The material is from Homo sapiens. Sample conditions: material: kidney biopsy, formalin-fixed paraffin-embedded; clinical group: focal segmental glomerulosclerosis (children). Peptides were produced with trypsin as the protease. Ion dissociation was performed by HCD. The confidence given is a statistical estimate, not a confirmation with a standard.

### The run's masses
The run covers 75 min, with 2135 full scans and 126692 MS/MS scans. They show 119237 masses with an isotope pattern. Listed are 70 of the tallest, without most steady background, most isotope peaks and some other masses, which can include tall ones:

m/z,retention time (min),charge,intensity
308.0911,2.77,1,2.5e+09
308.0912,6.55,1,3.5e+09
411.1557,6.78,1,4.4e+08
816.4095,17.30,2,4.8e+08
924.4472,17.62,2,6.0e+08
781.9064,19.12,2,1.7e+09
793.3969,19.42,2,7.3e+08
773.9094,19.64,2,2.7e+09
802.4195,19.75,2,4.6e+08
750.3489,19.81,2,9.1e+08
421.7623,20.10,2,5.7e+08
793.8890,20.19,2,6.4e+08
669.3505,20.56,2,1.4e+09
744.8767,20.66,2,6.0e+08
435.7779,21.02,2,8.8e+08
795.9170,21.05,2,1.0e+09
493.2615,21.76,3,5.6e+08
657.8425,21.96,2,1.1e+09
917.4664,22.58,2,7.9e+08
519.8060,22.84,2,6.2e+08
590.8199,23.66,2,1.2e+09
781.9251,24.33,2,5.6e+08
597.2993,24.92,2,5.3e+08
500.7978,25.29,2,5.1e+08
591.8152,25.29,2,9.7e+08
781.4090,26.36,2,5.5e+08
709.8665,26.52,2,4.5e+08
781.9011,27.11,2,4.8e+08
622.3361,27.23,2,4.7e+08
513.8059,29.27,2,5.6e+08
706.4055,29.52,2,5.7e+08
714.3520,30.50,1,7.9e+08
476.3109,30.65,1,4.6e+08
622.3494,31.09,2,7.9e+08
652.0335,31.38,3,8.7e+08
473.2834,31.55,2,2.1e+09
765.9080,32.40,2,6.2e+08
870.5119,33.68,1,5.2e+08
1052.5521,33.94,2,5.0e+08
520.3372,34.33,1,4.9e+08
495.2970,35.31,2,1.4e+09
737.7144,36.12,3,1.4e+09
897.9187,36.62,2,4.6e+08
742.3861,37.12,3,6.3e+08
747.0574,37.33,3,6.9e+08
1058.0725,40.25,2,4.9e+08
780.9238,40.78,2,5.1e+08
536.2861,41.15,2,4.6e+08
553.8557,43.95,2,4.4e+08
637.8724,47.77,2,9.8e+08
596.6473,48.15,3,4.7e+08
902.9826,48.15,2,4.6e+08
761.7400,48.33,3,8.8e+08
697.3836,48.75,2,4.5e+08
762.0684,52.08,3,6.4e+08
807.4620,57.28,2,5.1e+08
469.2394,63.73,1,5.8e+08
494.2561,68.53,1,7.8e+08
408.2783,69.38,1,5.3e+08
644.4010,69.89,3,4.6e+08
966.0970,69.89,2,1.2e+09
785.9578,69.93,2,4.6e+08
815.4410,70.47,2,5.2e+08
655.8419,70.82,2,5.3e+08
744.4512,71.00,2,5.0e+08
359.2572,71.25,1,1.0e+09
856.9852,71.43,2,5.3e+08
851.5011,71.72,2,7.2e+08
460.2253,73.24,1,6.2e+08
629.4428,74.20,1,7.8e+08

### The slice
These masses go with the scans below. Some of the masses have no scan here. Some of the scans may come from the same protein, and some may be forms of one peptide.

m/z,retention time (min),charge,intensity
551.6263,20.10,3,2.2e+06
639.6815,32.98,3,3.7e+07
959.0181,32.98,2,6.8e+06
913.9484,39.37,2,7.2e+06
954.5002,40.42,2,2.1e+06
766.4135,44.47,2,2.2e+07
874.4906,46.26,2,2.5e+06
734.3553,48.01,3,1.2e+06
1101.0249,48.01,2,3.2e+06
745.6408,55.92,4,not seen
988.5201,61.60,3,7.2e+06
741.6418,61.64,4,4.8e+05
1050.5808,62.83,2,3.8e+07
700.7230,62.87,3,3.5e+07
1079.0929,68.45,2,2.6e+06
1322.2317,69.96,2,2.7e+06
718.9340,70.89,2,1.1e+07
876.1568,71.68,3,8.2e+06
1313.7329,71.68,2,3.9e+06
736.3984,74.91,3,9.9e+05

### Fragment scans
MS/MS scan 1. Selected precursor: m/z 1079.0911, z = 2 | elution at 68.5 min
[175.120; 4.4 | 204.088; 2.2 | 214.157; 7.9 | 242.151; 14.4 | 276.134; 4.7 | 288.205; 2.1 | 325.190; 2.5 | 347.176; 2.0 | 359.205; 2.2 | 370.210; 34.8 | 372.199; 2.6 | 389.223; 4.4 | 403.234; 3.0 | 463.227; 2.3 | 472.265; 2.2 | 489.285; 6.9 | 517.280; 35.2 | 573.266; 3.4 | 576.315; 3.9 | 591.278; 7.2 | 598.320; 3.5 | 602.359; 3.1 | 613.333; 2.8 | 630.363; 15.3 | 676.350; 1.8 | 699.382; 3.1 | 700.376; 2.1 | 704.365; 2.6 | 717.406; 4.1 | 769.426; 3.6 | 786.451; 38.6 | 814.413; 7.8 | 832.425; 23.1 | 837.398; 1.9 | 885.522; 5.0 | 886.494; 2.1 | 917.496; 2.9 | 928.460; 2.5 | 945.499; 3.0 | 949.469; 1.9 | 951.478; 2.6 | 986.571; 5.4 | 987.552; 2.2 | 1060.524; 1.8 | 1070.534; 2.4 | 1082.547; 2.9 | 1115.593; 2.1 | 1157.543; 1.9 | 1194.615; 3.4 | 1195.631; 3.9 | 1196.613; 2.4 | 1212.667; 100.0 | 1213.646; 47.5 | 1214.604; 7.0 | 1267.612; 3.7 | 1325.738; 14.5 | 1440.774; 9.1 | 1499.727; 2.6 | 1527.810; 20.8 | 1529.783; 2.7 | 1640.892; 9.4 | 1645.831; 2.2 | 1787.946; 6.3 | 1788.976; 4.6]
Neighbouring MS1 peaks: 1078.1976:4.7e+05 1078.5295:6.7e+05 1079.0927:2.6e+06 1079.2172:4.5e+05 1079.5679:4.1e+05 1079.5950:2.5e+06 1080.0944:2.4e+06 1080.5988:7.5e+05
Best hit: (+57.02)-IAQFLSDIPETVPLSTVNR
Posterior probability: 75%
Lower-ranked matches: -
Source protein: 3-ketoacyl-CoA thiolase, peroxisomal (ACAA1, P09110), if the peptide is right
Peak labels:
- 175.120: y1
- 214.157: a2
- 242.151: b2
- 276.134: internal-QF
- 347.176: internal-AQF
- 370.210: b3
- 389.223: internal-QFL
- 489.285: y4
- 517.280: b4
- 576.315: y5
- 598.320: y11-NH3^2
- 613.333: b5-NH3
- 630.363: b5
- 699.382: b6-H2O
- 700.376: b6-NH3
- 717.406: b6
- 769.426: y7-NH3
- 786.451: y7
- 814.413: b7-H2O
- 832.425: b7
- 885.522: y8
- 945.499: b8
- 986.571: y9
- 1195.631: y11-NH3
- 1212.667: y11
- 1325.738: y12
- 1440.774: y13
- 1527.810: y14
- 1640.892: y15
- 1787.946: y16

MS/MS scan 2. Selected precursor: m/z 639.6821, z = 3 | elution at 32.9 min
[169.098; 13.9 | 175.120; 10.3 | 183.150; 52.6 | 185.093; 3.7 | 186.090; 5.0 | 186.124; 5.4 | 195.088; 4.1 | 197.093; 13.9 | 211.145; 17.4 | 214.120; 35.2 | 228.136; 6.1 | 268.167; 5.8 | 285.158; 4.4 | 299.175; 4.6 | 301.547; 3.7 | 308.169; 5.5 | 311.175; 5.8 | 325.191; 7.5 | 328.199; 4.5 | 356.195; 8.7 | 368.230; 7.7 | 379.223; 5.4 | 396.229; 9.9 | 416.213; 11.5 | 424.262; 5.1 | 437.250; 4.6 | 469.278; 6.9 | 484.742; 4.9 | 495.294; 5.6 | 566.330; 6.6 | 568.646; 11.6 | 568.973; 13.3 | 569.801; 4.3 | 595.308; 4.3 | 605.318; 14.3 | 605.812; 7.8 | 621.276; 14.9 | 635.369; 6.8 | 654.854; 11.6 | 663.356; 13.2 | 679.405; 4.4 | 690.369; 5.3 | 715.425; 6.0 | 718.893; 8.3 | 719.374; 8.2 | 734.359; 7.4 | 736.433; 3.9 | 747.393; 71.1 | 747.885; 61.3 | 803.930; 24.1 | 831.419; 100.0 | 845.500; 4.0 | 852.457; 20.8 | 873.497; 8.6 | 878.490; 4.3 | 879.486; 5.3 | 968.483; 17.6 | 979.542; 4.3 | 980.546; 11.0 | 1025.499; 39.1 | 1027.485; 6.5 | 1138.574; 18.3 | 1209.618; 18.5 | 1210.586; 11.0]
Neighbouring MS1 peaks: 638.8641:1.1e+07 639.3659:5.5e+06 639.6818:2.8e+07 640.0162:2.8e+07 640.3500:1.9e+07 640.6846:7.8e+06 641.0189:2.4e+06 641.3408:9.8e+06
Best hit: VNPLGGAVALGHPLGC(+57.02)TGAR
Posterior probability: 99%
Lower-ranked matches: -
Source protein: 3-ketoacyl-CoA thiolase, peroxisomal (ACAA1, P09110)
Peak labels:
- 175.120: y1
- 183.150: internal-PL-CO
- 186.090: internal-GGA
- 186.124: a2
- 195.088: internal-GH
- 197.093: b2-NH3
- 211.145: internal-PL
- 214.120: b2
- 228.136: internal-LGG
- 268.167: internal-PLG
- 285.158: internal-GGAV
- 299.175: internal-LGGA
- 311.175: b3
- 325.191: internal-NPL
- 396.229: internal-PLGGA
- 416.213: y8^2
- 424.262: b4
- 484.742: y9^2
- 495.294: internal-PLGGAV
- 569.801: y11^2
- 605.318: y12^2
- 621.276: y6
- 654.854: y13^2
- 690.369: y14^2
- 734.359: y7
- 747.393: y16^2
- 803.930: y17^2
- 831.419: y8
- 852.457: y18^2
- 968.483: y9
- 1025.499: y10
- 1138.574: y11
- 1209.618: y12

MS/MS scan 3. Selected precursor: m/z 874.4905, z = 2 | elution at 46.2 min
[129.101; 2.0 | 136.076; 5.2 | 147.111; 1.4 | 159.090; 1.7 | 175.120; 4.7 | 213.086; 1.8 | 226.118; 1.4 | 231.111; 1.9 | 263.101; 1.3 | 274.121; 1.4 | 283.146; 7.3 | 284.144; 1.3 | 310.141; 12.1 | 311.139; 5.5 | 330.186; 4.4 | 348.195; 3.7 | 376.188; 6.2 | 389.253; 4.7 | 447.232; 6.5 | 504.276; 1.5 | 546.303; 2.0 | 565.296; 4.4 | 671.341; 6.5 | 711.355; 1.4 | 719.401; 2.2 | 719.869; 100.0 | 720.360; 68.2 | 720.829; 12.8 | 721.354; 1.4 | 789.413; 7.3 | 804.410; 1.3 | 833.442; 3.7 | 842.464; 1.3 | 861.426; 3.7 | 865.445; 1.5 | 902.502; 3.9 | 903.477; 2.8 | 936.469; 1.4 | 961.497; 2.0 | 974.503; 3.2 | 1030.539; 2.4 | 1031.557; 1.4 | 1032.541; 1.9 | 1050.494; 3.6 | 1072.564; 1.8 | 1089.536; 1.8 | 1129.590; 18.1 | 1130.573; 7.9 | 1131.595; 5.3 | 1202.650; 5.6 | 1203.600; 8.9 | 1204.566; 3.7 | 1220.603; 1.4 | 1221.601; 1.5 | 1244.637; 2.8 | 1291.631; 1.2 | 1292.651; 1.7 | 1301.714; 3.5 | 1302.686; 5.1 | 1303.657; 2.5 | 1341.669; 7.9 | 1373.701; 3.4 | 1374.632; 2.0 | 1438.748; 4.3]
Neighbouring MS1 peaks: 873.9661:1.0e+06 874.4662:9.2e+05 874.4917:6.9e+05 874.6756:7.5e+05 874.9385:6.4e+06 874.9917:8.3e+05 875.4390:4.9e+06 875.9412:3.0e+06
Best hit: FTVVVATQLPESTSLR
Posterior probability: 90%
Lower-ranked matches: -
Source protein: NEDD8-activating enzyme E1 regulatory subunit (NAE1, Q13564)
Peak labels:
- 175.120: y1
- 231.111: b2-H2O
- 330.186: b3-H2O
- 348.195: b3
- 789.413: y7
- 902.502: y8
- 1131.595: y10
- 1202.650: y11
- 1301.714: y12
Apparently also in the isolation window: FYPPDPAQLSEDITR (2+, m/z 874.94): b2 311.139, y3 389.253, y6 720.360, y7 833.442, y8 961.497, y9 1032.541, y10 1129.590, y12 1341.669

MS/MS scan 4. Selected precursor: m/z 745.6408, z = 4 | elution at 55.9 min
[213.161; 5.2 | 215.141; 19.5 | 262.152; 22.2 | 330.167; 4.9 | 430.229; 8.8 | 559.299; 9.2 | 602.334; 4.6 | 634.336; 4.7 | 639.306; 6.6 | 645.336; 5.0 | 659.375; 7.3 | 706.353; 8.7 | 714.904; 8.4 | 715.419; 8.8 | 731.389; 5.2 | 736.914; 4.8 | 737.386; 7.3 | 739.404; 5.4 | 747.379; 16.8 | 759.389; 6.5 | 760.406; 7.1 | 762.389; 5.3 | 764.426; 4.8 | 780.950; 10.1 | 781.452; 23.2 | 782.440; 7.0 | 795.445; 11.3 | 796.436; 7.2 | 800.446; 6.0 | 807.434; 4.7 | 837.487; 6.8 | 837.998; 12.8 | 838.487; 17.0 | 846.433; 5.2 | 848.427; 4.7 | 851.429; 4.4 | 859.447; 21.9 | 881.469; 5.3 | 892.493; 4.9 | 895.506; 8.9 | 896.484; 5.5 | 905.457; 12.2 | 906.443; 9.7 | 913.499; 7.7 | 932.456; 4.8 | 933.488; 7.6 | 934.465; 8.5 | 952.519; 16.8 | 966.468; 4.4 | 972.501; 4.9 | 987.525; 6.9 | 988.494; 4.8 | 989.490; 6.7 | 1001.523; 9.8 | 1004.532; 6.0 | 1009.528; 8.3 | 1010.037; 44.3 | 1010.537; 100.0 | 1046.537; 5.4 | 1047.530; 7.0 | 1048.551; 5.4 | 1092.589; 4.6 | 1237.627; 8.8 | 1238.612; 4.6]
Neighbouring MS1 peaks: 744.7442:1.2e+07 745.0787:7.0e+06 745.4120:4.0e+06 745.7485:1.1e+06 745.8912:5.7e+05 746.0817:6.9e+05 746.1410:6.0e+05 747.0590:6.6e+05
Best hit: DVNLRPEQLGDIC(+57.02)VGNVLQPGAGAIM(+15.99)AR
Posterior probability: 60%
Lower-ranked matches: -
Source protein: 3-ketoacyl-CoA thiolase, peroxisomal (ACAA1, P09110), if the peptide is right
Peak labels:
- 430.229: y9^2
- 634.336: y6
- 762.389: y8
- 795.445: y9-CH4SO
- 859.447: y9
- 934.465: b8-H2O
- 988.494: b18-NH3^2
- 1048.551: b9-NH3
- 1237.627: b11

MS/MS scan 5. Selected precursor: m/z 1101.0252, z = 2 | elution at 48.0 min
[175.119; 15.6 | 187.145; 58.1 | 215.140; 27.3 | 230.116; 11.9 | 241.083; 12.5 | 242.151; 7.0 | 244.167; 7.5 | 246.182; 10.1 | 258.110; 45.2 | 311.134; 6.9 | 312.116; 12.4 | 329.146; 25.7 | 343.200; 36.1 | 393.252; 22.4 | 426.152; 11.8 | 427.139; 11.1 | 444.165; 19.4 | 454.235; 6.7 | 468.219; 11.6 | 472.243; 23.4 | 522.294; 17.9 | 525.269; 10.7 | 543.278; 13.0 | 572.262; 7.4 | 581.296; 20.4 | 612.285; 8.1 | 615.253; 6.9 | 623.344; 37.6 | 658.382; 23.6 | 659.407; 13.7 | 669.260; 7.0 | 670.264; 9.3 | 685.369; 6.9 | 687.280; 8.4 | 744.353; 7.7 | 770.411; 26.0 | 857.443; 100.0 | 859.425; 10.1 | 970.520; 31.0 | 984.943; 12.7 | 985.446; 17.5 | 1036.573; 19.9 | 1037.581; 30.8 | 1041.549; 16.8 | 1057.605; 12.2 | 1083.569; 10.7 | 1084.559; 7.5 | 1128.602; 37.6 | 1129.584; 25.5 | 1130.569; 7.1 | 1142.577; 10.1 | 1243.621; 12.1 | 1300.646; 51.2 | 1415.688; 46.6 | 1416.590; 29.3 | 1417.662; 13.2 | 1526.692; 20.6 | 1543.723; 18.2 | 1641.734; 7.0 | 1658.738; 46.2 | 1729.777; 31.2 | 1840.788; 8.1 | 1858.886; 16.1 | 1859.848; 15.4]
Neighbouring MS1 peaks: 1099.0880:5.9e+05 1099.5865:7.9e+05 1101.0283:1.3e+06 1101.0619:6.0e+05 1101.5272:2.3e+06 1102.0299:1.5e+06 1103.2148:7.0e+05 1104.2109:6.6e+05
Best hit: TIQEADQDGDSAISFTEFVK
Posterior probability: 99%
Lower-ranked matches: -
Source protein: Calcineurin B homologous protein 1 (CHP1, Q99653)
Peak labels:
- 187.145: a2
- 215.140: b2
- 230.116: internal-QE-CO
- 242.151: internal-IQ
- 246.182: y2
- 258.110: internal-QE
- 311.134: internal-QEA-H2O
- 329.146: internal-QEA
- 343.200: b3
- 393.252: y3
- 454.235: b4-H2O
- 472.243: b4
- 522.294: y4
- 525.269: b5-H2O
- 543.278: b5
- 623.344: y5
- 770.411: y6
- 857.443: y7
- 970.520: y8
- 984.943: y18-H2O^2
- 985.446: y18-NH3^2
- 1041.549: y9
- 1128.602: y10
- 1243.621: y11
- 1300.646: y12
- 1415.688: y13
- 1526.692: y14-NH3
- 1543.723: y14
- 1641.734: y15-NH3
- 1658.738: y15
- 1729.777: y16

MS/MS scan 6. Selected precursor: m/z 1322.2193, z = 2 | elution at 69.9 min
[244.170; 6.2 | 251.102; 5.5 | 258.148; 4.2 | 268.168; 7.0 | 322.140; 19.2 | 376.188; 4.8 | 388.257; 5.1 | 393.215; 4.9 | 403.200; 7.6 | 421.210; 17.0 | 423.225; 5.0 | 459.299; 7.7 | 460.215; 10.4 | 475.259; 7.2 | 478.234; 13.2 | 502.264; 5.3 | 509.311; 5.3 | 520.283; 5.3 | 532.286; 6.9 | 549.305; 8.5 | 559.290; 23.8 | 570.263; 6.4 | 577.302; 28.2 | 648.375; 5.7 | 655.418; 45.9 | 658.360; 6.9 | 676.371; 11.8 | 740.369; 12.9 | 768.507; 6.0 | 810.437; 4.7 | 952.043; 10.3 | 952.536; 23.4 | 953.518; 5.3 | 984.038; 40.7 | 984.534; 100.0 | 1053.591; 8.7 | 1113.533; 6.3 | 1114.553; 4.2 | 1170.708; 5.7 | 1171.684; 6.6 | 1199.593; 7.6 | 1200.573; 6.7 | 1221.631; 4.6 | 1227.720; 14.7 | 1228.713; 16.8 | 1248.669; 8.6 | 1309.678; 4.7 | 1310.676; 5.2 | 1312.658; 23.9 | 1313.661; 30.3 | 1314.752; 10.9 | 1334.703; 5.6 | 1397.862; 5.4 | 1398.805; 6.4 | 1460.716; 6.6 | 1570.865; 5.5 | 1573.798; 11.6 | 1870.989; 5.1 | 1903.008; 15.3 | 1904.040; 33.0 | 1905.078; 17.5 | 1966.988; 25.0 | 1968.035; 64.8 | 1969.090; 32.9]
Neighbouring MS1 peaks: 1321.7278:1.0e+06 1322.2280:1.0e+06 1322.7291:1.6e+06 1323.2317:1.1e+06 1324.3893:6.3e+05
Best hit: unidentified

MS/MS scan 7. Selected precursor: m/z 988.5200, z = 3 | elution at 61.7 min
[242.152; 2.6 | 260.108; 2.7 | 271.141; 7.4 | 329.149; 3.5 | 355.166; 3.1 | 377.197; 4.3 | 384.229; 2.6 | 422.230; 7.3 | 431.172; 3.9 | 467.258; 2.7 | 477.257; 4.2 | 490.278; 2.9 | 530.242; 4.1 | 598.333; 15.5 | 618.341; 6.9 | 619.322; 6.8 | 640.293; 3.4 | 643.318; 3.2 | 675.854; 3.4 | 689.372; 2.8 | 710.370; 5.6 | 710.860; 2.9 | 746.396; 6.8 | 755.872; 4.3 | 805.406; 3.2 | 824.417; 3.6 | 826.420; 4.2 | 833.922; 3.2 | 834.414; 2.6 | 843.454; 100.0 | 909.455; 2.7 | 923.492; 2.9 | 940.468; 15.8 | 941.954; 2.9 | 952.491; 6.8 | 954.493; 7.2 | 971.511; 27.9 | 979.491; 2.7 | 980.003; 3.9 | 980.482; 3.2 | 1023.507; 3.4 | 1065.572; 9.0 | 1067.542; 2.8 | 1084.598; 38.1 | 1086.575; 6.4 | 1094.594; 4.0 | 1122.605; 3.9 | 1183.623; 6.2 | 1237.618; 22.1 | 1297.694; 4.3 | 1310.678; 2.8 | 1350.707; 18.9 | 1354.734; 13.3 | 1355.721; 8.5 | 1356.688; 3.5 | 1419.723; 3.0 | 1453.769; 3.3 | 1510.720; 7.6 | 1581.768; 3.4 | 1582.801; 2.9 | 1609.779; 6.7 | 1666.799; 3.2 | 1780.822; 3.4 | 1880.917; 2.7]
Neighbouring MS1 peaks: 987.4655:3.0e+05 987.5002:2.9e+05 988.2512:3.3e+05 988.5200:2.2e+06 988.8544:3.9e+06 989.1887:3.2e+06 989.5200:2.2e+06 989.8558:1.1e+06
Best hit: DVNLRPEQLGDIC(+57.02)VGNVLQPGAGAIMAR
Posterior probability: 99%
Lower-ranked matches: -
Source protein: 3-ketoacyl-CoA thiolase, peroxisomal (ACAA1, P09110)
Peak labels:
- 242.152: internal-QL
- 260.108: internal-C(+57.02)V
- 271.141: internal-VGN
- 329.149: b3
- 377.197: y3
- 384.229: internal-GNVL
- 422.230: y9^2
- 431.172: internal-C(+57.02)VGN
- 490.278: y4
- 598.333: b5
- 618.341: y6
- 619.322: b11^2
- 640.293: internal-PEQLGD
- 675.854: b12^2
- 689.372: y7
- 746.396: y8
- 755.872: b13^2
- 805.406: b14^2
- 824.417: b7
- 826.420: y9-NH3
- 833.922: b15^2
- 843.454: y9
- 940.468: b17^2
- 952.491: b8
- 954.493: y10-NH3
- 971.511: y10
- 1065.572: b9
- 1084.598: y11
- 1094.594: a10
- 1122.605: b10
- 1183.623: y23^2
- 1237.618: b11
- 1297.694: y13
- 1350.707: b12
- 1354.734: y14
- 1453.769: y15
- 1510.720: b13
- 1609.779: b14
- 1666.799: b15
- 1880.917: y19-H2O

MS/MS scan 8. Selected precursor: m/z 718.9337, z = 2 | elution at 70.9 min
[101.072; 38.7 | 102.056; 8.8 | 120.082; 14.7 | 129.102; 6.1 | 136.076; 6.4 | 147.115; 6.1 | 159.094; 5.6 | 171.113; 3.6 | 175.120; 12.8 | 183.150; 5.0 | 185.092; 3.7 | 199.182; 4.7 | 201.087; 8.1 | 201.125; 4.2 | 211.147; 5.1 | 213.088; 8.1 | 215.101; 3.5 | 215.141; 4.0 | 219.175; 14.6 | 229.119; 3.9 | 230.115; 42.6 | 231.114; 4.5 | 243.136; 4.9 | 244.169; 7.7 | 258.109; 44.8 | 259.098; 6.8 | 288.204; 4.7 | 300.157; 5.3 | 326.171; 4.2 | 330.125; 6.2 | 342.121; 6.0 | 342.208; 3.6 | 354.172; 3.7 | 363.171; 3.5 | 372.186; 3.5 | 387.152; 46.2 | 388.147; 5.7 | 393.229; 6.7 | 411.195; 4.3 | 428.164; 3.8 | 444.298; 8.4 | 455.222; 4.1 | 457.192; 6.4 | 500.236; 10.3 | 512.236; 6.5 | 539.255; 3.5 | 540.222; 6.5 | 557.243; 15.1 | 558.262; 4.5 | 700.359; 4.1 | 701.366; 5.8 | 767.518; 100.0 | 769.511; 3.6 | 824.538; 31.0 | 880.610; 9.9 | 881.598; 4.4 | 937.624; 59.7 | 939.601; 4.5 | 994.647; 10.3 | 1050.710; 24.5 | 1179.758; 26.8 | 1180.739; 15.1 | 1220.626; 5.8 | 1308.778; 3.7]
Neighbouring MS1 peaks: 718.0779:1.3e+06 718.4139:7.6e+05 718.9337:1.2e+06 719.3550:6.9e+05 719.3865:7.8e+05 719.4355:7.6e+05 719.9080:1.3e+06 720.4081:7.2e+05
Best hit: (+57.02)-AEELGLPILGVLR
Posterior probability: 75%
Lower-ranked matches: AE(+57.02)ELGLPILGVLR, 10%
Positional isomers that this scan does not fully resolve.
Source protein: 3-ketoacyl-CoA thiolase, peroxisomal (ACAA1, P09110)
Peak labels (best match):
- 101.072: a1
- 102.056: imm(E)
- 171.113: internal-LG
- 175.120: y1
- 183.150: internal-LP-CO
- 211.147: internal-LP
- 215.141: internal-EL-CO
- 230.115: a2
- 243.136: internal-EL
- 258.109: b2
- 288.204: y2
- 300.157: internal-ELG
- 387.152: b3
- 444.298: y4
- 500.236: b4
- 539.255: b5-H2O
- 767.518: y7
- 880.610: y8
- 937.624: y9
- 1050.710: y10
- 1179.758: y11
- 1308.778: y12

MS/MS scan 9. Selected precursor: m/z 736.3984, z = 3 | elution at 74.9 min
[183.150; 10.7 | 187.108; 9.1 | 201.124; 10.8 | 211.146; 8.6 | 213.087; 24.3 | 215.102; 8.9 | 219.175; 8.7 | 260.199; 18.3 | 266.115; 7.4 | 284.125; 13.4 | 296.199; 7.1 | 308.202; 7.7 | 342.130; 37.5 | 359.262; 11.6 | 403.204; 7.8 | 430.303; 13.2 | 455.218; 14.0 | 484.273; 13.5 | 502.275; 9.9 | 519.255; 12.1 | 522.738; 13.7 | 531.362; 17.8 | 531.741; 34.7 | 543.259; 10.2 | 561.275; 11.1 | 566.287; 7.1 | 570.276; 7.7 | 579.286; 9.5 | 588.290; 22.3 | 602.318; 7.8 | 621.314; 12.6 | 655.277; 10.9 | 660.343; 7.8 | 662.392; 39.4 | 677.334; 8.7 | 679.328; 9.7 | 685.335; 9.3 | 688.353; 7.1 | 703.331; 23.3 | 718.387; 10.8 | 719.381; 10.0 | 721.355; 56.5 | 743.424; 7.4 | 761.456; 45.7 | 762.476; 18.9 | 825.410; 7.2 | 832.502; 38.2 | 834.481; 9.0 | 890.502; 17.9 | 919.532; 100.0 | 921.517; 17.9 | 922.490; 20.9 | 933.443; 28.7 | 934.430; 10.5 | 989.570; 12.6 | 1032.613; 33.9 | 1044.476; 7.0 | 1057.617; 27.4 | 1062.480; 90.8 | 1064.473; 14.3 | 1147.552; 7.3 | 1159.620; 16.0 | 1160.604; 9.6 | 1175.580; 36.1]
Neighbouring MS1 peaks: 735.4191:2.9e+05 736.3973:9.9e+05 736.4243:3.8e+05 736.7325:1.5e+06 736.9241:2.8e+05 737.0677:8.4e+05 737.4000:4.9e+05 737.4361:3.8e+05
Best hit: GGFK(+14.02)DTTPDELLSAVMTAVLK
Posterior probability: 65%
Lower-ranked matches: GGFKD(+14.02)TTPDELLSAVMTAVLK, 20%
Positional isomers that this scan does not fully resolve.
Source protein: 3-ketoacyl-CoA thiolase, peroxisomal (ACAA1, P09110)
Peak labels (best match):
- 201.124: internal-LS
- 213.087: internal-PD
- 260.199: y2
- 342.130: internal-PDE
- 359.262: y3
- 403.204: internal-AVMT
- 430.303: y4
- 455.218: internal-PDEL
- 519.255: b5
- 522.738: b10-H2O^2
- 531.741: b10^2
- 579.286: b11-H2O^2
- 588.290: b11^2
- 662.392: y6
- 679.328: b13-H2O^2
- 688.353: b13^2
- 703.331: b7-H2O
- 721.355: b7
- 761.456: y7
- 832.502: y8
- 919.532: y9
- 933.443: b9
- 1032.613: y10
- 1044.476: b10-H2O
- 1062.480: b10
- 1175.580: b11

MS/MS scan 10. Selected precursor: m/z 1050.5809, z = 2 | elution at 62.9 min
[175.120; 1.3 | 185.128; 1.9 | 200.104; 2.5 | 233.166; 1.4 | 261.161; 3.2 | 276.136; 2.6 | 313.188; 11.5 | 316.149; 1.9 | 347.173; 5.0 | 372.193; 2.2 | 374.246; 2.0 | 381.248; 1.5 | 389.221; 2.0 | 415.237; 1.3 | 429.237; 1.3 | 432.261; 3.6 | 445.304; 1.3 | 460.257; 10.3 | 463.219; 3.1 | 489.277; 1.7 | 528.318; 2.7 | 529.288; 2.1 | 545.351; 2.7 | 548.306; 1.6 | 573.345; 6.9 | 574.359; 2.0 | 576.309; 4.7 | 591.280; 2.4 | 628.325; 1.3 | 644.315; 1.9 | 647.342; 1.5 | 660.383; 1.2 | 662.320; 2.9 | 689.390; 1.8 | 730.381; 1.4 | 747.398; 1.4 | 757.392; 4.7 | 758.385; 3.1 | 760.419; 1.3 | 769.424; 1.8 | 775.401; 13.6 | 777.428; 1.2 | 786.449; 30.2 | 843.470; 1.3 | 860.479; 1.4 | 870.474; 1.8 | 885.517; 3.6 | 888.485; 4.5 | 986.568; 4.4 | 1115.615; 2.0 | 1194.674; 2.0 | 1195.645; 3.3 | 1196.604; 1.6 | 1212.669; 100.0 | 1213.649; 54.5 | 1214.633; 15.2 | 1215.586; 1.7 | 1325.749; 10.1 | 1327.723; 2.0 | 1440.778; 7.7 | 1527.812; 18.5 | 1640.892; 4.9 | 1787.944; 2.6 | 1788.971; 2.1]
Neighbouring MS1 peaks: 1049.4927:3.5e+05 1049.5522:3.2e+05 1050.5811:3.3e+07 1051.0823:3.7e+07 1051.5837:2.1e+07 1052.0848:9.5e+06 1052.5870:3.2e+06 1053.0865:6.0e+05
Best hit: IAQFLSDIPETVPLSTVNR
Posterior probability: 99%
Lower-ranked matches: -
Source protein: 3-ketoacyl-CoA thiolase, peroxisomal (ACAA1, P09110)
Peak labels:
- 175.120: y1
- 185.128: b2
- 200.104: internal-AQ
- 233.166: internal-FL-CO
- 261.161: internal-FL
- 276.136: internal-QF
- 313.188: b3
- 316.149: internal-LSD
- 347.173: internal-AQF
- 389.221: internal-QFL
- 429.237: internal-LSDI
- 432.261: a4
- 460.257: b4
- 463.219: internal-FLSD
- 489.277: y4
- 573.345: b5
- 576.309: y5
- 660.383: b6
- 689.390: y6
- 757.392: b7-H2O
- 758.385: b7-NH3
- 769.424: y7-NH3
- 775.401: b7
- 786.449: y7
- 870.474: b8-H2O
- 885.517: y8
- 888.485: b8
- 986.568: y9
- 1115.615: y10
- 1195.645: y11-NH3
- 1212.669: y11
- 1325.749: y12
- 1440.778: y13
- 1527.812: y14
- 1640.892: y15
- 1787.944: y16

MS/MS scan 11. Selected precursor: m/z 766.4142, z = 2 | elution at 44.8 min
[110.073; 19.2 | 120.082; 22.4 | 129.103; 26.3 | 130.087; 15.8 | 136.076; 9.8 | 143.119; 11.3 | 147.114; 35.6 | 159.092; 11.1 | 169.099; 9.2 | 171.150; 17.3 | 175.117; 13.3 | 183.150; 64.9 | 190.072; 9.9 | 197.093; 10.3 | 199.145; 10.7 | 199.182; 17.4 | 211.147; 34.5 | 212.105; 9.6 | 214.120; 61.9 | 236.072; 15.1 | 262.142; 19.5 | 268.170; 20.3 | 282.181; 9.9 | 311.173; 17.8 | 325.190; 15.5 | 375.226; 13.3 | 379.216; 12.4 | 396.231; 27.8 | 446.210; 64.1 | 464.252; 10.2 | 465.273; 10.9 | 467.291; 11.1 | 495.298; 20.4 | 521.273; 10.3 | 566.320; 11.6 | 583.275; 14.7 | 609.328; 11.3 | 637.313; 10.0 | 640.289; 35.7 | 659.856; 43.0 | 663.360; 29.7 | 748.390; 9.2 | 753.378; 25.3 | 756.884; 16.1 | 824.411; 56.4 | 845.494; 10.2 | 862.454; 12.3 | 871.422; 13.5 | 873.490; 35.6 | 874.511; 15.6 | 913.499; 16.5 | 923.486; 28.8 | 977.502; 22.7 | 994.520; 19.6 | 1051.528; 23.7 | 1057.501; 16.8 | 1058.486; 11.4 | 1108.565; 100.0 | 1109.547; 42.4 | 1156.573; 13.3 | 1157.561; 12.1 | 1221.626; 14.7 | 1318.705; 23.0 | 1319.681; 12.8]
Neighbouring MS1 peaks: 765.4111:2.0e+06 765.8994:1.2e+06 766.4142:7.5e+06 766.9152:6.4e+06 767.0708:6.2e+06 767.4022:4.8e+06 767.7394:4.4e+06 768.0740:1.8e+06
Compared with scan 2, the neutral mass is about 385.21 Da lighter. The peaks in common include that scan's b2 and b3. Moved by the same mass: that scan's y6 to 236.072 (y2 here), y8 to 446.210 (y4 here), y9 to 583.275 (y5 here), y10 to 640.289 (y6 here), y11 to 753.378 (y7 here).
Best hit: VNPLGGAVALGHPLGC(+57.02)
Posterior probability: 99%
Lower-ranked matches: -
Source protein: 3-ketoacyl-CoA thiolase, peroxisomal (ACAA1, P09110)
Peak labels:
- 110.073: imm(H)
- 183.150: internal-PL-CO
- 197.093: b2-NH3
- 211.147: internal-PL
- 212.105: internal-NP
- 214.120: b2
- 236.072: y2
- 311.173: b3
- 325.190: internal-NPL
- 446.210: y4
- 464.252: b5-NH3
- 495.298: internal-PLGGAV
- 521.273: b6-NH3
- 583.275: y5
- 640.289: y6
- 659.856: y14^2
- 753.378: y7
- 824.411: y8
- 874.511: b10-H2O
- 923.486: y9
- 994.520: y10
- 1108.565: y12
- 1318.705: y14

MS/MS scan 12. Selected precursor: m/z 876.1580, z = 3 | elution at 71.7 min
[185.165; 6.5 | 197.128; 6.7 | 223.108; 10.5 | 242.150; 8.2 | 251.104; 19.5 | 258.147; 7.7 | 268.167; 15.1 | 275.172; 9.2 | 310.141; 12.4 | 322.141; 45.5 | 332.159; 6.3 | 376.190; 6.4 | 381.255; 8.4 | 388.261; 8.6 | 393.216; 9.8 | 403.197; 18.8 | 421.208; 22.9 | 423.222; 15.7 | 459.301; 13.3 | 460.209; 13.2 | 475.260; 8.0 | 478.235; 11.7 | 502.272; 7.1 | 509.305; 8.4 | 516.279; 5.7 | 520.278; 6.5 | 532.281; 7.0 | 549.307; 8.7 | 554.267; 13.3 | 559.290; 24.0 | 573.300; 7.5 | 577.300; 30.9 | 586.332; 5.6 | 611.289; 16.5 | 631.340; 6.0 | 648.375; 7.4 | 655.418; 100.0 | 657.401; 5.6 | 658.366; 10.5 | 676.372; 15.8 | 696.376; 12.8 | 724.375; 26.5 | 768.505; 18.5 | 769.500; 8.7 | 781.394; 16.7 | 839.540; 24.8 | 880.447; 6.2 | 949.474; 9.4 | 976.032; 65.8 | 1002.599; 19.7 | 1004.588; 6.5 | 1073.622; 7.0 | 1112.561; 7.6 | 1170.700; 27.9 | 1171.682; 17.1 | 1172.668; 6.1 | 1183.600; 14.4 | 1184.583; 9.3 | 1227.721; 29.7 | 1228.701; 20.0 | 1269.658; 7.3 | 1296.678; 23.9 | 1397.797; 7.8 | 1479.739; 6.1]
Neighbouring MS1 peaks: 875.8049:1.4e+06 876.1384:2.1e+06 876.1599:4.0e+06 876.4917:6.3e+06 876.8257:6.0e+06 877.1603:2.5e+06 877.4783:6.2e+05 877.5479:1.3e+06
Best hit: SYAVVGVPPDIMGIGPAYAIPVALQK
Posterior probability: 99%
Lower-ranked matches: -
Source protein: 3-ketoacyl-CoA thiolase, peroxisomal (ACAA1, P09110)
Peak labels:
- 197.128: internal-VP
- 223.108: a2
- 242.150: internal-LQ
- 251.104: b2
- 258.147: y2-NH3
- 268.167: internal-IGP
- 275.172: y2
- 310.141: internal-PPD
- 322.141: b3
- 332.159: internal-PAY
- 381.255: internal-AIPV
- 388.261: y3
- 393.216: a4
- 403.197: b4-H2O
- 421.208: b4
- 459.301: y4
- 502.272: b5-H2O
- 520.278: b5
- 549.307: a6
- 554.267: internal-PPDIM
- 559.290: b6-H2O
- 577.300: b6
- 611.289: internal-PPDIMG
- 648.375: a7
- 655.418: y6
- 658.366: b7-H2O
- 676.372: b7
- 768.505: y7
- 839.540: y8
- 976.032: y19^2
- 1002.599: y9
- 1073.622: y10
- 1170.700: y11
- 1227.721: y12
- 1397.797: y14

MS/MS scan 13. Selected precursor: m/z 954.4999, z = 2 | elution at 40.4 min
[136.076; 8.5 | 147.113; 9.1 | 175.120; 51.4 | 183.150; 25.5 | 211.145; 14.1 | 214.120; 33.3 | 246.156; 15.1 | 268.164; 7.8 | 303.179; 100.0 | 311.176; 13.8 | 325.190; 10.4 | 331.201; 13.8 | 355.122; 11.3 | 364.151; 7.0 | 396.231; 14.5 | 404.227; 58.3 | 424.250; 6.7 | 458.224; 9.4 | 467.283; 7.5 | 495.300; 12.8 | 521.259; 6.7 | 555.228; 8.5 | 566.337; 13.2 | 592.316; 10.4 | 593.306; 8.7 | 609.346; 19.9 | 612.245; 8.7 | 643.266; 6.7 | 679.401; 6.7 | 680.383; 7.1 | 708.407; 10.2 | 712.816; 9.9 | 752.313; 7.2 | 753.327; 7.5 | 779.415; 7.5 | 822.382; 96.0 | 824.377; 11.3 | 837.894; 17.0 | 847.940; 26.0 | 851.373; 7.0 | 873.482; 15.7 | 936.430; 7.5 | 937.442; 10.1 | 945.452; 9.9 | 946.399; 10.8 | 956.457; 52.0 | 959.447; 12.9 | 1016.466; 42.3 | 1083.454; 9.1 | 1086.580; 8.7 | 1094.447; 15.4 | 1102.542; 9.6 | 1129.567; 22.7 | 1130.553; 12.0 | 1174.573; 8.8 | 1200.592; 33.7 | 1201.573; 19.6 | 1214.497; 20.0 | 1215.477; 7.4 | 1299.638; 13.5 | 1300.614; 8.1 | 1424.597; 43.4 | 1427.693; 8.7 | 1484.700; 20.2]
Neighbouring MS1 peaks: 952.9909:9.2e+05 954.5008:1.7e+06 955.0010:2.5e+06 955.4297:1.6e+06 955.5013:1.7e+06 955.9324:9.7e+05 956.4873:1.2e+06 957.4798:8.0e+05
Against scan 2, the neutral mass is about 9.04 Da lighter. Recurring here: that scan's b2, b3 and y1. Shifted by that mass: that scan's y6 to 612.245, y8 to 822.382, y9 to 959.447, y10 to 1016.466, y12 to 1200.592.
Best hit: VNPLGGAVALGHPLGC(+47.98)TGAR
Posterior probability: 90%
Lower-ranked matches: -
Source protein: 3-ketoacyl-CoA thiolase, peroxisomal (ACAA1, P09110)
Peak labels:
- 175.120: y1
- 183.150: internal-PL-CO
- 211.145: internal-PL
- 214.120: b2
- 246.156: y2
- 303.179: y3
- 311.176: b3
- 325.190: internal-NPL
- 404.227: y4
- 424.250: b4
- 555.228: y5
- 592.316: b7-NH3
- 609.346: b7
- 612.245: y6
- 708.407: b8
- 822.382: y8
- 847.940: y18^2
- 959.447: y9
- 1016.466: y10
- 1129.567: y11
- 1200.592: y12
- 1299.638: y13
- 1427.693: y15
- 1484.700: y16

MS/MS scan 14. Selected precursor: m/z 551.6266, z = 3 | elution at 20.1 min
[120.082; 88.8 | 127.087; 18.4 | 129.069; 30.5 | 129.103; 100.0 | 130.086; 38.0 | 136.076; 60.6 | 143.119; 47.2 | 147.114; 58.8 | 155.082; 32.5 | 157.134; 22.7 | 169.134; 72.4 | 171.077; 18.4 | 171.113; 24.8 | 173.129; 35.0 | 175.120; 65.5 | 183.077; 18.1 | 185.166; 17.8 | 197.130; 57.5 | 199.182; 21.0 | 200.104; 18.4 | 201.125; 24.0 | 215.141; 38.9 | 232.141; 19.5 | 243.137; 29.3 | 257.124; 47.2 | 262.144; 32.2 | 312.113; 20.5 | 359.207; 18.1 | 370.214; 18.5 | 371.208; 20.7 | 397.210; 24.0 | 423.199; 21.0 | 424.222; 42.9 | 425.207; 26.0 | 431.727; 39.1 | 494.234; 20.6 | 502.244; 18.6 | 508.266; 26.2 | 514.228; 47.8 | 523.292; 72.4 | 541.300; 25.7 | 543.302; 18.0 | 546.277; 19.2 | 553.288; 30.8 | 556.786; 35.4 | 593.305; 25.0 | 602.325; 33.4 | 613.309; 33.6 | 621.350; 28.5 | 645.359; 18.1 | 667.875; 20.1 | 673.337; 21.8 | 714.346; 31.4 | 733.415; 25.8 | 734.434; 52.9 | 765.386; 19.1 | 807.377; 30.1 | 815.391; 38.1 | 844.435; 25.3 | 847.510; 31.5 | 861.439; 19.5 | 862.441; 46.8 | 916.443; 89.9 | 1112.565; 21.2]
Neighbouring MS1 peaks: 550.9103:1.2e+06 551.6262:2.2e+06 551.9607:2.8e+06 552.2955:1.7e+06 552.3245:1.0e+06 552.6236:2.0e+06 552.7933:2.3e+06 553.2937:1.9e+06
Best hit: QAEIVPVTTTVHDDK
Posterior probability: 99%
Lower-ranked matches: -
Source protein: 3-ketoacyl-CoA thiolase, peroxisomal (ACAA1, P09110)
Peak labels:
- 129.103: y1-H2O
- 130.086: y1-NH3
- 147.114: y1
- 183.077: b2-NH3
- 200.104: b2
- 262.144: y2
- 424.222: b4-H2O
- 425.207: b4-NH3
- 508.266: y9^2
- 514.228: y4
- 523.292: b5-H2O
- 541.300: b5
- 556.786: y10^2
- 714.346: y6
- 815.391: y7
- 916.443: y8
- 1112.565: y10

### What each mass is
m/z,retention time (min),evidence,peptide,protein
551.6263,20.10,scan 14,QAEIVPVTTTVHDDK,ACAA1
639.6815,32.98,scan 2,VNPLGGAVALGHPLGC(+57.02)TGAR,ACAA1
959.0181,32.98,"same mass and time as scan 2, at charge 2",VNPLGGAVALGHPLGC(+57.02)TGAR,ACAA1
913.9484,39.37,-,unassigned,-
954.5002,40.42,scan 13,VNPLGGAVALGHPLGC(+47.98)TGAR,ACAA1
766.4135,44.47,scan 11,VNPLGGAVALGHPLGC(+57.02),ACAA1
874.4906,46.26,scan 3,FTVVVATQLPESTSLR,NAE1
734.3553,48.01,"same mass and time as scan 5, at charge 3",TIQEADQDGDSAISFTEFVK,CHP1
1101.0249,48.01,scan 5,TIQEADQDGDSAISFTEFVK,CHP1
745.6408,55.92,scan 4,DVNLRPEQLGDIC(+57.02)VGNVLQPGAGAIM(+15.99)AR (uncertain),"ACAA1, if the peptide is right"
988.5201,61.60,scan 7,DVNLRPEQLGDIC(+57.02)VGNVLQPGAGAIMAR,ACAA1
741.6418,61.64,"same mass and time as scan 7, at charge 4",DVNLRPEQLGDIC(+57.02)VGNVLQPGAGAIMAR,ACAA1
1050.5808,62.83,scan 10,IAQFLSDIPETVPLSTVNR,ACAA1
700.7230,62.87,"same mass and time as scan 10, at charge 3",IAQFLSDIPETVPLSTVNR,ACAA1
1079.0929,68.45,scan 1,(+57.02)-IAQFLSDIPETVPLSTVNR (uncertain),"ACAA1, if the peptide is right"
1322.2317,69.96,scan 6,unassigned,-
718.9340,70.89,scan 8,(+57.02)-AEELGLPILGVLR (site uncertain),ACAA1
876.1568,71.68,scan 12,SYAVVGVPPDIMGIGPAYAIPVALQK,ACAA1
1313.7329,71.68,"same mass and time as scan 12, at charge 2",SYAVVGVPPDIMGIGPAYAIPVALQK,ACAA1
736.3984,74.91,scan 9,GGFK(+14.02)DTTPDELLSAVMTAVLK (site uncertain),ACAA1

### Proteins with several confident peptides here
- Scans 2, 7, 8, 9, 10, 11, 12, 13 and 14: 8 peptides of 3-ketoacyl-CoA thiolase, peroxisomal (ACAA1, P09110). These scans cover residues 54-121, 220-234, 293-331 and 366-385 of its 424 residues. Scans 1 and 4 may belong here too.